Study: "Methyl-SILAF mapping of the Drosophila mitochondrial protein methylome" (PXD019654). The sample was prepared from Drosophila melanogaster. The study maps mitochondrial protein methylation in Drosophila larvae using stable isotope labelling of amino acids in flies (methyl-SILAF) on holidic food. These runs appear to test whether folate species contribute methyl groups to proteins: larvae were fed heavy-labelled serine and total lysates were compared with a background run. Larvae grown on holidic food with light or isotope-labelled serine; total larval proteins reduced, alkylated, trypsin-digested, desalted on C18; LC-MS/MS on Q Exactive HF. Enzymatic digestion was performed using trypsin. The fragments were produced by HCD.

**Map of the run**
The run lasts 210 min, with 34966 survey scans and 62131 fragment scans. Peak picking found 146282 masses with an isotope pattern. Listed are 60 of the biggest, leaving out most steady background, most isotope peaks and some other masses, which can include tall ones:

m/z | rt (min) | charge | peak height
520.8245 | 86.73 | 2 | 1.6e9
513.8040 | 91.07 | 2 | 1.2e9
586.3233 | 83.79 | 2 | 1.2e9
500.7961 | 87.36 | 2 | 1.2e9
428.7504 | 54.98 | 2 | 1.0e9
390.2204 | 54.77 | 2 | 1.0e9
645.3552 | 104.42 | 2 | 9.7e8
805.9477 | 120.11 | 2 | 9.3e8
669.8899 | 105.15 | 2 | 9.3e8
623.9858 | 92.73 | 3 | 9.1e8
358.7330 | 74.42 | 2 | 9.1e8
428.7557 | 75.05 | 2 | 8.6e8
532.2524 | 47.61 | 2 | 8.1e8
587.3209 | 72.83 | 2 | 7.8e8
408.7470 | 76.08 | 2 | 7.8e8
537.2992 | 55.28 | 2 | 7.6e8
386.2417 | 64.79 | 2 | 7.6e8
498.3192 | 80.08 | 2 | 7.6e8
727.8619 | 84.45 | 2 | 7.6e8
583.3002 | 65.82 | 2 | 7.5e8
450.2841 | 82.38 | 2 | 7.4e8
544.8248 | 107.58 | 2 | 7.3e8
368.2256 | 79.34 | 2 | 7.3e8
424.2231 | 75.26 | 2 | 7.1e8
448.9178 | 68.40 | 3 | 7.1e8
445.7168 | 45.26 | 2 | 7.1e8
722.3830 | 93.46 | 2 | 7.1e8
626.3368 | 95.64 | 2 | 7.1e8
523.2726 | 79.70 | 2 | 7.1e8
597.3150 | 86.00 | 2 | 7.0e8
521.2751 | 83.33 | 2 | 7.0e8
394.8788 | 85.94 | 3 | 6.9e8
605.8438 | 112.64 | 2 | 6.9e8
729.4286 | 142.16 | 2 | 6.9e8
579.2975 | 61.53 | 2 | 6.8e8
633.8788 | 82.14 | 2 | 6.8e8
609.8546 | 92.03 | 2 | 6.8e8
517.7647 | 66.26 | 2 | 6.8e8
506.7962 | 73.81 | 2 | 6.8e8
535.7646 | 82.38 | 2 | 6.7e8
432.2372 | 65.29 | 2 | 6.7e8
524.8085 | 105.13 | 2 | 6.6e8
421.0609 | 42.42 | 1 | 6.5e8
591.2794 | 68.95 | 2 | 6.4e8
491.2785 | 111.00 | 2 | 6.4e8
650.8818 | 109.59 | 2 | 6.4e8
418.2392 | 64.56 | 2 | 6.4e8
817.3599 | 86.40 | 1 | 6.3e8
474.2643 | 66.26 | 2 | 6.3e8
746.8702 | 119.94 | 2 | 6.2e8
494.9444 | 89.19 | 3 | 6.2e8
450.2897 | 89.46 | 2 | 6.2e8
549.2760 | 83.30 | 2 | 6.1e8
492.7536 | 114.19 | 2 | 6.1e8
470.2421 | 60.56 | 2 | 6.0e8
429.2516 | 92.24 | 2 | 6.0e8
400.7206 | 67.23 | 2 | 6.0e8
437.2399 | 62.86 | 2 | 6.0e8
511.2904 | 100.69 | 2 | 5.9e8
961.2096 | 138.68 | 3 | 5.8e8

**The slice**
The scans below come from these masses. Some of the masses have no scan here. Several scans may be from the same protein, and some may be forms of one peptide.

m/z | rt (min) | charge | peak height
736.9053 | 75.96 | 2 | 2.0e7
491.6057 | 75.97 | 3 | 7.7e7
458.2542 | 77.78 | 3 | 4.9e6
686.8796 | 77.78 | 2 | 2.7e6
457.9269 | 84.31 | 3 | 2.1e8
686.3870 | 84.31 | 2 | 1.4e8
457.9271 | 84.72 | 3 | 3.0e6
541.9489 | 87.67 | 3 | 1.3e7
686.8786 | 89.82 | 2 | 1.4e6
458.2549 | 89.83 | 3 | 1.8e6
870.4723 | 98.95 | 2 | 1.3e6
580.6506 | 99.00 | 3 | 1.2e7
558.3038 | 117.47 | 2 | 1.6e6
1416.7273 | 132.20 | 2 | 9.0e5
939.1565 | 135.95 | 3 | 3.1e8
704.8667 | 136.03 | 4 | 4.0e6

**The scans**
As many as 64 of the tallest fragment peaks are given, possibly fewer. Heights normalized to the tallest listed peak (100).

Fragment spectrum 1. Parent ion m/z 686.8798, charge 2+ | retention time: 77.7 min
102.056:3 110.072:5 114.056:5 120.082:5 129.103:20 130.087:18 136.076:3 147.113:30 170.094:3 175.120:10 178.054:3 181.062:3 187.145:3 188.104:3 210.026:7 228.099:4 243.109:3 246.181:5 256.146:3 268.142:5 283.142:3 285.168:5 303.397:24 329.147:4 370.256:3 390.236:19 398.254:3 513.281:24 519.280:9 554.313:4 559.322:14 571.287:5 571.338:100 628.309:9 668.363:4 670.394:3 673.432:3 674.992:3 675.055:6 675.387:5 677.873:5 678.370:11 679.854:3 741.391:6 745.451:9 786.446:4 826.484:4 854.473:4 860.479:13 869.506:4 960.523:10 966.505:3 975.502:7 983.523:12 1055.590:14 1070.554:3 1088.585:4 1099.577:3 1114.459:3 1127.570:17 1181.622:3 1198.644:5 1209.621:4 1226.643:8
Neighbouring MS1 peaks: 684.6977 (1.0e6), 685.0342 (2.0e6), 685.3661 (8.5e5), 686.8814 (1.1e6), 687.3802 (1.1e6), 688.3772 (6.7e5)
Peptide matches:
1. QRIN[Deamidated]DLIESGVK, probability 0.98
Annotation: y1 (147.113); b4 (513.281); y1-H2O (129.103); y4 (390.236); y1-NH3 (130.087); b10 (1127.570); y8 (860.479); b8 (983.523); precursor-NH3++ (678.370); b5 (628.309); y5 (519.280); y7 (745.451); b11 (1226.643); y9 (975.502); b6 (741.391); precursor-H2O++ (677.873); b2-NH3 (268.142); b2 (285.168); a11 (1198.644); y2 (246.181); a7 (826.484); b11-NH3 (1209.621); y10 (1088.585); b7 (854.473); b8-NH3 (966.505); a10 (1099.577); b3 (398.254); b9 (1070.554); imm E (102.056); a3 (370.256)

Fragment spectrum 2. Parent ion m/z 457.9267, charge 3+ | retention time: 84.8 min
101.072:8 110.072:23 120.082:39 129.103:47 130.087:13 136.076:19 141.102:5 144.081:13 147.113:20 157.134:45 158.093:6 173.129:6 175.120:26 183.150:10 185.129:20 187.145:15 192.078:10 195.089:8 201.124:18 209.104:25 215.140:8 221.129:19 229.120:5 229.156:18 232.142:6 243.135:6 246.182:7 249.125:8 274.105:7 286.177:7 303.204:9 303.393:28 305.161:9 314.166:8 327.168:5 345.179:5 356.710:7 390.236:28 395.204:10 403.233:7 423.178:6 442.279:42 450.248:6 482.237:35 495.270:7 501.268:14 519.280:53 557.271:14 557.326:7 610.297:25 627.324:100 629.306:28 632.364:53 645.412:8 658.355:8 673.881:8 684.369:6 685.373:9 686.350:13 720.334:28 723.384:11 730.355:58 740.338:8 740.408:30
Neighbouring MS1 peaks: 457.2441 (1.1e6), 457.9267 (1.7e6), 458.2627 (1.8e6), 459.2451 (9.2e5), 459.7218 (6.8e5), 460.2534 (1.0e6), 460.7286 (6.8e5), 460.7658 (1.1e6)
Against scan 1, this peptide measures about 0.99 Da lighter. Recurring here: scan 1's y1, y2, y4 and y5. Shifted by that mass: scan 1's b5 to 627.324, b6 to 740.408.
Peptide matches:
1. QRINDLIESGVK, probability 0.99
Annotation: b5 (627.324); y6 (632.364); y5 (519.280); y1-H2O (129.103); b6 (740.408); y4 (390.236); b5-NH3 (610.297); y1 (147.113); y2-NH3 (229.156); y5-H2O (501.268); y1-NH3 (130.087); b6-NH3 (723.384); y3 (303.204); b5-H2O++ (305.161); a1 (101.072); b5++ (314.166); y2 (246.182); internal ESG (274.105); y3-NH3 (286.177); b4-NH3 (495.270)

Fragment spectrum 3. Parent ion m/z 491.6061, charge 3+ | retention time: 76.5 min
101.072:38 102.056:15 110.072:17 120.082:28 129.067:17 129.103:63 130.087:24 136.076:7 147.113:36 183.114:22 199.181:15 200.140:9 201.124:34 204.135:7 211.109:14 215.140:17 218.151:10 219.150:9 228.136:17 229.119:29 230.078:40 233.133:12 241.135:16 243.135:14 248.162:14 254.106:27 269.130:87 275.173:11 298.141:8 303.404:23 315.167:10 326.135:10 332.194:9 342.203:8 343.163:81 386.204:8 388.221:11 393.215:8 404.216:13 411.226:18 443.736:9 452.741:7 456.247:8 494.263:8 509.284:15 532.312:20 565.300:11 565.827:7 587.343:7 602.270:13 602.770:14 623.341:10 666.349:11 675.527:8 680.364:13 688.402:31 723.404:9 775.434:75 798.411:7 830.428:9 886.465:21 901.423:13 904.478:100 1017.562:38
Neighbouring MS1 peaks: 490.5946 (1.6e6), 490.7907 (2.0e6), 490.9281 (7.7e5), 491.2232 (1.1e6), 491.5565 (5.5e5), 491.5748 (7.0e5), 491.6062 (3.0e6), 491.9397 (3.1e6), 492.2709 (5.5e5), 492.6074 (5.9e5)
Peptide matches:
1. INDLIESGVKEGAK, probability 0.99
Annotation: y9 (904.478); b3 (343.163); y8 (775.434); y1-H2O (129.103); internal ND (230.078); y10 (1017.562); internal GA-CO (101.072); y1 (147.113); y2-NH3 (201.124); y7 (688.402); internal DL (229.119); y1-NH3 (130.087); y9-H2O (886.465); y5 (532.312); b2 (228.136); internal IE-CO (215.140); internal GA (129.067); imm E (102.056); y10++ (509.284); b2-NH3 (211.109); internal IE (243.135); y4 (404.216); y13++ (680.364); y3 (275.173); y8++ (388.221); y12++ (623.341); b3-NH3 (326.135); y2 (218.151); a3 (315.167); a2 (200.140); y9-H2O++ (443.736); internal DLI (342.203); b4 (456.247); y4-H2O (386.204); y9++ (452.741); y11++ (565.827)

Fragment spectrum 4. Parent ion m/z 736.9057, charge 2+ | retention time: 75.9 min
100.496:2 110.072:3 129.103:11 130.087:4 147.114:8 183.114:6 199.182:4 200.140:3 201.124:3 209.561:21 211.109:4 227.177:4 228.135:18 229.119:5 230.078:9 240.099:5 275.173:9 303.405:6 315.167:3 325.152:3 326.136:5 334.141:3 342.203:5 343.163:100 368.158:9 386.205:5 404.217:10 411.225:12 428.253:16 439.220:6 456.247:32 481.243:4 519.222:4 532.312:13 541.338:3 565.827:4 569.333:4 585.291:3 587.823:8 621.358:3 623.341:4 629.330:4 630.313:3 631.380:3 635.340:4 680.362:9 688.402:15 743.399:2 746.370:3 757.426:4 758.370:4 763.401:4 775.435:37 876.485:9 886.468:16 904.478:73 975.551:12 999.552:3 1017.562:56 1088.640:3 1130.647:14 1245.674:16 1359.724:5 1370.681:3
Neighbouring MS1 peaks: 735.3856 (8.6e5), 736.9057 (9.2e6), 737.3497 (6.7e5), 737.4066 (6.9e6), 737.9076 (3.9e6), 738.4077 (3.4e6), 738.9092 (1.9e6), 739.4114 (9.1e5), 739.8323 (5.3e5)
The same neutral mass as scan 3, at another charge. Shared peaks include that scan's y5, y7, y8, y9, y10, y11++, y12++ and y13++.
Peptide matches:
1. INDLIESGVKEGAK, probability 0.99
Annotation: b3 (343.163); y9 (904.478); y10 (1017.562); y8 (775.435); b4 (456.247); b2 (228.135); y9-H2O (886.468); a4 (428.253); y12 (1245.674); y7 (688.402); y11 (1130.647); y5 (532.312); y1-H2O (129.103); y4 (404.217); internal ND (230.078); y3 (275.173); y13++ (680.362); y1 (147.114); b4-NH3 (439.220); y4-H2O (386.205); b3-NH3 (326.136); internal DL (229.119); internal DLI (342.203); y13 (1359.724); y12++ (623.341); b2-NH3 (211.109); internal LI-CO (199.182); internal LI (227.177); y11++ (565.827); y1-NH3 (130.087); b5 (569.333); y8-H2O (757.426); a5 (541.338); a3 (315.167); a2 (200.140); y2-NH3 (201.124); y6 (631.380); y10-H2O (999.552); b3-H2O (325.152)
Probable second peptide in the scan: EQQIVIQSSGGLSK [z=2] - y7 (635.340); y8 (763.401); y9 (876.485); y10 (975.551); y11 (1088.640)

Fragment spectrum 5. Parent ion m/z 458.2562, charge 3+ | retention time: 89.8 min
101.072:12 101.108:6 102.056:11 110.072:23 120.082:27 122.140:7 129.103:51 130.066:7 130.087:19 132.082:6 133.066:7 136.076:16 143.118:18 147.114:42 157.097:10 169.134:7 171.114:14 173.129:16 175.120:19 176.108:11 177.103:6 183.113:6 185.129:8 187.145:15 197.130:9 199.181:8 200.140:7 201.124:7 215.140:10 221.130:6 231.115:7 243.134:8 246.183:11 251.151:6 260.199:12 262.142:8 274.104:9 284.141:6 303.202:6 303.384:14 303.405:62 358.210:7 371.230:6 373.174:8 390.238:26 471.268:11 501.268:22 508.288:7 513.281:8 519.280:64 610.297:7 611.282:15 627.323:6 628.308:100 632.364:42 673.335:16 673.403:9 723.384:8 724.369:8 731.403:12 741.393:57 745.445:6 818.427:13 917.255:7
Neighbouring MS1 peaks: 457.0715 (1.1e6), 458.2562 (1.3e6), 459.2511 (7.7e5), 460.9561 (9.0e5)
Same neutral mass as scan 1, in a different charge state, but 12 min later. Shared peaks include scan 1's b4, b5, b6, y1, y2, y4, y5 and y7.
Peptide matches:
1. QRIN[Deamidated]DLIESGVK, probability 0.90
2. Q[Deamidated]RINDLIESGVK, probability 0.10
Same sequence; the site is what is uncertain.
Annotation for the leading candidate: b5 (628.308); y5 (519.280); b6 (741.393); y1-H2O (129.103); y1 (147.114); y6 (632.364); y4 (390.238); y5-H2O (501.268); y1-NH3 (130.087); b5-NH3 (611.282); a1 (101.072); imm E (102.056); y2 (246.183); internal GV (157.097); internal IE-CO (215.140); internal ESG (274.104); b6-H2O (723.384); b4 (513.281); b6-NH3 (724.369); internal IE (243.134); internal ESGV (373.174); b5-H2O (610.297); imm K (101.108); y3 (303.202); y7 (745.445)

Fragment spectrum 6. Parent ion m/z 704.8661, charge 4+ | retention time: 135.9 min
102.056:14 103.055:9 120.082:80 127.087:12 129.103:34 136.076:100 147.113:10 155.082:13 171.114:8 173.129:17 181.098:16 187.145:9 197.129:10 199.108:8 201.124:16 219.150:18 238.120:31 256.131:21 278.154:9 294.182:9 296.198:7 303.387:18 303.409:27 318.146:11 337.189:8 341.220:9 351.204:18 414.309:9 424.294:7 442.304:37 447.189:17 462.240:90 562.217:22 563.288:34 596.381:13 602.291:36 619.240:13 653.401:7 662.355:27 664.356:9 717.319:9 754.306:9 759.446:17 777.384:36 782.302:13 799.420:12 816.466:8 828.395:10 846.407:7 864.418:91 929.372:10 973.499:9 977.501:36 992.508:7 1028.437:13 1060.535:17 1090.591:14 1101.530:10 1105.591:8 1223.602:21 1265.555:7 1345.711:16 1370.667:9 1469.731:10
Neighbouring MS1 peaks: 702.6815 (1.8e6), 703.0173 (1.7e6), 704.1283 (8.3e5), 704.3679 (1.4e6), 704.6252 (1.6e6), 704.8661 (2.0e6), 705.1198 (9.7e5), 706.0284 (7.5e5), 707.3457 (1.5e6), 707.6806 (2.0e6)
Peptide matches:
1. KITVPGYEDGYFVGPTILSDVTPSMK at M+2, probability 0.99
Annotation: imm Y (136.076); y8 (864.418); y4 (462.240); imm F (120.082); b4 (442.304); y7 (777.384); y9 (977.501); y5 (563.288); y1-H2O (129.103); internal GPT-H2O (238.120); y6 (662.355); internal PGYED (562.217); b11 (1223.602); internal GPT (256.131); internal PGYE (447.189); b10 (1060.535); b7 (759.446); internal TV-CO (173.129); internal TV (201.124); internal PT-H2O (181.098); y13 (1345.711); imm E (102.056); y10 (1090.591); internal PGYEDG (619.240); b6 (596.381); internal PG (155.082); internal PG-CO (127.087); internal PGY (318.146); internal VP (197.129); y20-NH3++ (1101.530); b13 (1469.731); y1 (147.113); y13-H2O++ (664.356); a4 (414.309); y2 (278.154); b12 (1370.667); internal PT (199.108); internal PT-CO (171.114); y8-H2O (846.407); b4-H2O (424.294)

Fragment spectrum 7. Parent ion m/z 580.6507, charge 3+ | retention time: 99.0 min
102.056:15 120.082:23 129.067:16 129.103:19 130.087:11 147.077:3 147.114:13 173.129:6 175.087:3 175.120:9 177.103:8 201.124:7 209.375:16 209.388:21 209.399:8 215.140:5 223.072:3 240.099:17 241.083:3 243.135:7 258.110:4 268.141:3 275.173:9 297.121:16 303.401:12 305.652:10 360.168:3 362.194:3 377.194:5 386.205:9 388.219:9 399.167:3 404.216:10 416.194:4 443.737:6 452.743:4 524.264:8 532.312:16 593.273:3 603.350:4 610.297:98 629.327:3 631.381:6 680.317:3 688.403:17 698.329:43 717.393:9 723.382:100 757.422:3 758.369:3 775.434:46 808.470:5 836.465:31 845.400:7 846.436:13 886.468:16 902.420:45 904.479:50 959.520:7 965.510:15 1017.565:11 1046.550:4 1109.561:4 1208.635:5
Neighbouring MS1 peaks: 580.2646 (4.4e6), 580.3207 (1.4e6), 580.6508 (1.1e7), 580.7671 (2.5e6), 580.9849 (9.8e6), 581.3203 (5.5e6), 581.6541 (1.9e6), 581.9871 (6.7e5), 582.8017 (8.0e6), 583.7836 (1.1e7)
Compared with scan 4, the neutral mass is about 267.13 Da heavier. Shared peaks include that scan's y3, y4, y5, y6, y7, y8, y9 and y10. Shifted by that mass: scan 4's b3 to 610.297 (b5 here), b4 to 723.382 (b6 here), b5 to 836.465 (b7 here).
Peptide matches:
1. [Gln->pyro-Glu]-QRINDLIESGVKEGAK, probability 0.99
Annotation: b6 (723.382); b5 (610.297); y9 (904.479); y8 (775.434); b7 (836.465); y1-H2O (129.103); internal EGA-H2O (240.099); y7 (688.403); y9-H2O (886.468); internal GA (129.067); y5 (532.312); imm E (102.056); b8 (965.510); y1 (147.114); y1-NH3 (130.087); y10 (1017.565); y4 (404.216); b5++ (305.652); y8++ (388.219); y4-H2O (386.205); y3 (275.173); y2-NH3 (201.124); internal IE (243.135); y9-H2O++ (443.737); y6 (631.381); b11 (1208.635); internal IE-CO (215.140); a7 (808.470); b10 (1109.561); y9++ (452.743); internal EGA (258.110); y8-H2O (757.422); b5-NH3 (593.273); b6++ (362.194); b2 (268.141)
Probable second peptide in the scan: LSIENSDLLR [z=2] - y1 (175.120); y5 (603.350); y6 (717.393); y7 (846.436); y8 (959.520); y9 (1046.550)

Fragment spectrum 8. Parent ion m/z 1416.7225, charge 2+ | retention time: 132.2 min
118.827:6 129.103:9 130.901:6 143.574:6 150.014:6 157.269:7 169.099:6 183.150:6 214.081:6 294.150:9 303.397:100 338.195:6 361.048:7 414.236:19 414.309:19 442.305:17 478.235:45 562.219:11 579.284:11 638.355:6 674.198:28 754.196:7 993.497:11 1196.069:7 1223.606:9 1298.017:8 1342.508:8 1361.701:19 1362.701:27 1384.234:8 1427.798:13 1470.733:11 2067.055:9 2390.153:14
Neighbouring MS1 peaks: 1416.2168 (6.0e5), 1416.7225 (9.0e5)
Peptide matches:
1. KITVPGYEDGYFVGPTILSDVTPSM[Oxidation]K at M+2, probability 0.90
Annotation: y4 (478.235); y13 13C (1362.701); a4 (414.309); y13 (1361.701); y4-CH4SO (414.236); b4 (442.305); y5 (579.284); internal PGYED (562.219); y9 (993.497); y2 (294.150); b11 (1223.606); y1-H2O (129.103)

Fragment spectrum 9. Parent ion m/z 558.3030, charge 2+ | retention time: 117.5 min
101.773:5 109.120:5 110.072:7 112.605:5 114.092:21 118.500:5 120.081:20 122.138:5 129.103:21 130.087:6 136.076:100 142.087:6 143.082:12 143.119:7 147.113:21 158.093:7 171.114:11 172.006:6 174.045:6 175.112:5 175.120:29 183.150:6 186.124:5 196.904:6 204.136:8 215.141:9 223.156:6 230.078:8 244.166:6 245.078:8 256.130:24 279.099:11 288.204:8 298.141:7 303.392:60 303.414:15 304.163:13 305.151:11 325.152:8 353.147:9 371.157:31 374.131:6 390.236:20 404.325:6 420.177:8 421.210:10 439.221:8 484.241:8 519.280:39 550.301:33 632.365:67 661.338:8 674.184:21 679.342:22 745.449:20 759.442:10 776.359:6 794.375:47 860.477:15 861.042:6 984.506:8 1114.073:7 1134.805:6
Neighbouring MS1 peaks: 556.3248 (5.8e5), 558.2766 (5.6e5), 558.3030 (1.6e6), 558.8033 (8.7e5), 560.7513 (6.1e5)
Compared with scan 2, this peptide measures about 256.17 Da lighter. Recurring here: scan 2's y1, y4, y5 and y6. Moved by the same mass: scan 2's b5 to 371.157 (b3 here), b6 to 484.241 (b4 here).
Peptide matches:
1. [Formyl]-INDLIESGVK, probability 0.75
Annotation: y6 (632.365); y5 (519.280); b3 (371.157); b2 (256.130); y1-H2O (129.103); y1 (147.113); a1 (114.092); y7 (745.449); y4 (390.236); y8 (860.477); b3-H2O (353.147); b4 (484.241); y1-NH3 (130.087); b1 (142.087)

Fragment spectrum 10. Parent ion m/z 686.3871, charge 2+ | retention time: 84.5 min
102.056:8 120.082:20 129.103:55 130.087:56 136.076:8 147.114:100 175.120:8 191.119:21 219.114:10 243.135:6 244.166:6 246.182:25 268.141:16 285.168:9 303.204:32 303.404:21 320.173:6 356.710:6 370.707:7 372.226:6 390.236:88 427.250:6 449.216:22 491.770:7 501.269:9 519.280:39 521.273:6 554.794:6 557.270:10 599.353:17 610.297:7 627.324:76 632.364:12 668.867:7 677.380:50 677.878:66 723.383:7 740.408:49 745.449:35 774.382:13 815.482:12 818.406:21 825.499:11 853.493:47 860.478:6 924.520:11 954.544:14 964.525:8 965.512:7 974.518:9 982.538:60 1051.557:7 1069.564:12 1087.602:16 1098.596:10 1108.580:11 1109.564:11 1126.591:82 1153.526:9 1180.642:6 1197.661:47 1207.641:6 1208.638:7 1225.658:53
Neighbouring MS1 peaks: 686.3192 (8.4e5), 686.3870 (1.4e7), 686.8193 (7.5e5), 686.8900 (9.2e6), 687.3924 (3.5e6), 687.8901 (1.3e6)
Same neutral mass as scan 2, in a different charge state and at about the same time. Recurring here: scan 2's b5, b6, y1, y2, y3, y4, y5 and y6.
Peptide matches:
1. QRINDLIESGVK, probability 0.99
Annotation: y1 (147.114); y4 (390.236); b10 (1126.591); b5 (627.324); precursor-NH3++ (677.878); b8 (982.538); y1-NH3 (130.087); y1-H2O (129.103); b11 (1225.658); precursor-H2O++ (677.380); b6 (740.408); b7 (853.493); a11 (1197.661); y5 (519.280); y7 (745.449); y3 (303.204); y2 (246.182); y10 (1087.602); b2-NH3 (268.141); a8 (954.544); b9 (1069.564); y6 (632.364); b10-NH3 (1109.564); b10-H2O (1108.580); a7 (825.499); a10 (1098.596); y5-H2O (501.269); b2 (285.168); y9 (974.518); b8-H2O (964.525); imm E (102.056); b8-NH3 (965.512); b8++ (491.770); b6-NH3 (723.383); b5-NH3 (610.297); b6++ (370.707); b9-H2O (1051.557); b11-NH3 (1208.638); b10-H2O++ (554.794); b7++ (427.250); y8 (860.478); y4-H2O (372.226); internal IE (243.135); b11-H2O (1207.641)

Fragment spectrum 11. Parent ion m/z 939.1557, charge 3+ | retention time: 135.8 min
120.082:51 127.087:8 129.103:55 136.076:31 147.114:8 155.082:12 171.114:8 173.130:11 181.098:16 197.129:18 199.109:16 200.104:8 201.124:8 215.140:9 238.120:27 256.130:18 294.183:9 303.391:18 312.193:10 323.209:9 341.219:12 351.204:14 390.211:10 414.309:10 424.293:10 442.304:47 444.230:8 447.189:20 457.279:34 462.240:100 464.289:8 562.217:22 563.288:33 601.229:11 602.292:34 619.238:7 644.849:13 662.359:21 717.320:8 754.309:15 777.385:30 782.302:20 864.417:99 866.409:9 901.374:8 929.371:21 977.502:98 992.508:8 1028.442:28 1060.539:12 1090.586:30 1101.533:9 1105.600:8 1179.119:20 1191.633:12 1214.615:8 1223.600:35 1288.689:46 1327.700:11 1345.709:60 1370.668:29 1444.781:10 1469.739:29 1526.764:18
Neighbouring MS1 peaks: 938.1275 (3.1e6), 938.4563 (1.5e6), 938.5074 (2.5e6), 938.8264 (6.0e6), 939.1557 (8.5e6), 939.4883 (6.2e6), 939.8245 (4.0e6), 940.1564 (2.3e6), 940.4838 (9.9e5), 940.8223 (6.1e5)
Peptide matches:
1. KITVPGYEDGYFVGPTILSDVTPSMK at M+1, probability 0.99
Annotation: y4 (462.240); y8 (864.417); y9 (977.502); y13 (1345.709); y1-H2O (129.103); imm F (120.082); b4 (442.304); y12 (1288.689); b11 (1223.600); y5 (563.288); imm Y (136.076); y7 (777.385); y10 (1090.586); b12 (1370.668); b13 (1469.739); internal GPT-H2O (238.120); internal PGYED (562.217); y6 (662.359); internal PGYE (447.189); b14 (1526.764); internal GPT (256.130); internal VP (197.129); internal PT (199.109); internal PT-H2O (181.098); y12++ (644.849); y11 (1191.633); b10 (1060.539); internal PG (155.082); internal TV-CO (173.130); y13-H2O (1327.700); b4-H2O (424.293); y14 (1444.781); a4 (414.309); internal PTI (312.193); internal PTI-H2O (294.183); y20-NH3++ (1101.533); internal IT (215.140); internal PG-CO (127.087); y4-H2O (444.230); internal TV (201.124); internal PT-CO (171.114); y1 (147.114); internal PGYEDG (619.238)

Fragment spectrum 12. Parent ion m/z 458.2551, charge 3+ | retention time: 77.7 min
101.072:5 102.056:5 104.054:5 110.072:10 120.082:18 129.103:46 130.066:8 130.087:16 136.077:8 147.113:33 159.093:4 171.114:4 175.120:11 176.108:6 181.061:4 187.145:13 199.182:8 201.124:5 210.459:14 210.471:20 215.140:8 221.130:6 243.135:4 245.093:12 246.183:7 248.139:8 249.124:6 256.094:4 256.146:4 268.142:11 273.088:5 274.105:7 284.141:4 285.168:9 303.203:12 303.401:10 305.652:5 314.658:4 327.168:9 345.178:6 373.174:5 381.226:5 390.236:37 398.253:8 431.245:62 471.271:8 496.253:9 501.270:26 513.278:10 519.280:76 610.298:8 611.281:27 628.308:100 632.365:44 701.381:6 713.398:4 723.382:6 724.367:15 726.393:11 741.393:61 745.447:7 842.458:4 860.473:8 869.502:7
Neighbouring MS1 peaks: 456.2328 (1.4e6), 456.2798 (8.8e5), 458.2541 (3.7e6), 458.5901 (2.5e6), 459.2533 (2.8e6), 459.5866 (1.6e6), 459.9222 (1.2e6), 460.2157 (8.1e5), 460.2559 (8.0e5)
Same neutral mass as scan 1, at another charge and at about the same time. Shared peaks include scan 1's b5, b6, y1, y2, y4, y5, y7 and y8.
Peptide matches:
1. QRIN[Deamidated]DLIESGVK, probability 0.98
Annotation: b5 (628.308); y5 (519.280); b6 (741.393); y1-H2O (129.103); y6 (632.365); y4 (390.236); y1 (147.113); b5-NH3 (611.281); y5-H2O (501.270); y1-NH3 (130.087); b6-NH3 (724.367); y3 (303.203); b2-NH3 (268.142); b4 (513.278); b2 (285.168); b4-NH3 (496.253); b5-H2O (610.298); b3 (398.253); b4-H2O++ (248.139); internal IE-CO (215.140); y8 (860.473); y7 (745.447); internal ESG (274.105); y2 (246.183); b6-H2O (723.382); b3-NH3 (381.226); b5-H2O++ (305.652); imm E (102.056); internal ESGV (373.174); a1 (101.072); internal ESG-H2O (256.094); a6 (713.398); internal IE (243.135); y8-H2O (842.458); b5++ (314.658)

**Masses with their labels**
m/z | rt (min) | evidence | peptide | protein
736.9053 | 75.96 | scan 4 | INDLIESGVKEGAK | CG17896
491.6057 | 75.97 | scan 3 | INDLIESGVKEGAK | CG17896
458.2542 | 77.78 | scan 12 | QRIN[Deamidated]DLIESGVK | CG17896
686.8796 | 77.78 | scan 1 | QRIN[Deamidated]DLIESGVK | CG17896
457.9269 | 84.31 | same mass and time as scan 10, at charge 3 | QRINDLIESGVK | CG17896
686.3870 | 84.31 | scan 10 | QRINDLIESGVK | CG17896
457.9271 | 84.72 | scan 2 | QRINDLIESGVK | CG17896
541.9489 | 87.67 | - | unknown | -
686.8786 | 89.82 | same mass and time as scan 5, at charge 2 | QRIN[Deamidated]DLIESGVK (site uncertain) | CG17896
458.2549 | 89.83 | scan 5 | QRIN[Deamidated]DLIESGVK (site uncertain) | CG17896
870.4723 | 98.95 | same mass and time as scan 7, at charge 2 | [Gln->pyro-Glu]-QRINDLIESGVKEGAK | CG17896
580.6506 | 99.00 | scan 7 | [Gln->pyro-Glu]-QRINDLIESGVKEGAK | CG17896
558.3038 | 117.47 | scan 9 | [Formyl]-INDLIESGVK (uncertain) | CG17896, if the peptide is right
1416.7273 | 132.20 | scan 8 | KITVPGYEDGYFVGPTILSDVTPSM[Oxidation]K at M+2 | CG17896
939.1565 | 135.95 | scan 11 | KITVPGYEDGYFVGPTILSDVTPSMK at M+1 | CG17896
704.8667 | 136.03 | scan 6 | KITVPGYEDGYFVGPTILSDVTPSMK at M+2 | CG17896

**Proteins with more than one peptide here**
- Scans 1, 2, 3, 4, 5, 6, 7, 8, 10, 11 and 12: 4 peptides of Probable methylmalonate-semialdehyde/malonate-semialdehyde dehydrogenase [acylating], mitochondrial (CG17896, Q7KW39). These scans cover residues 351-366 and 373-398 of its 520 residues. Scan 9 may belong here too.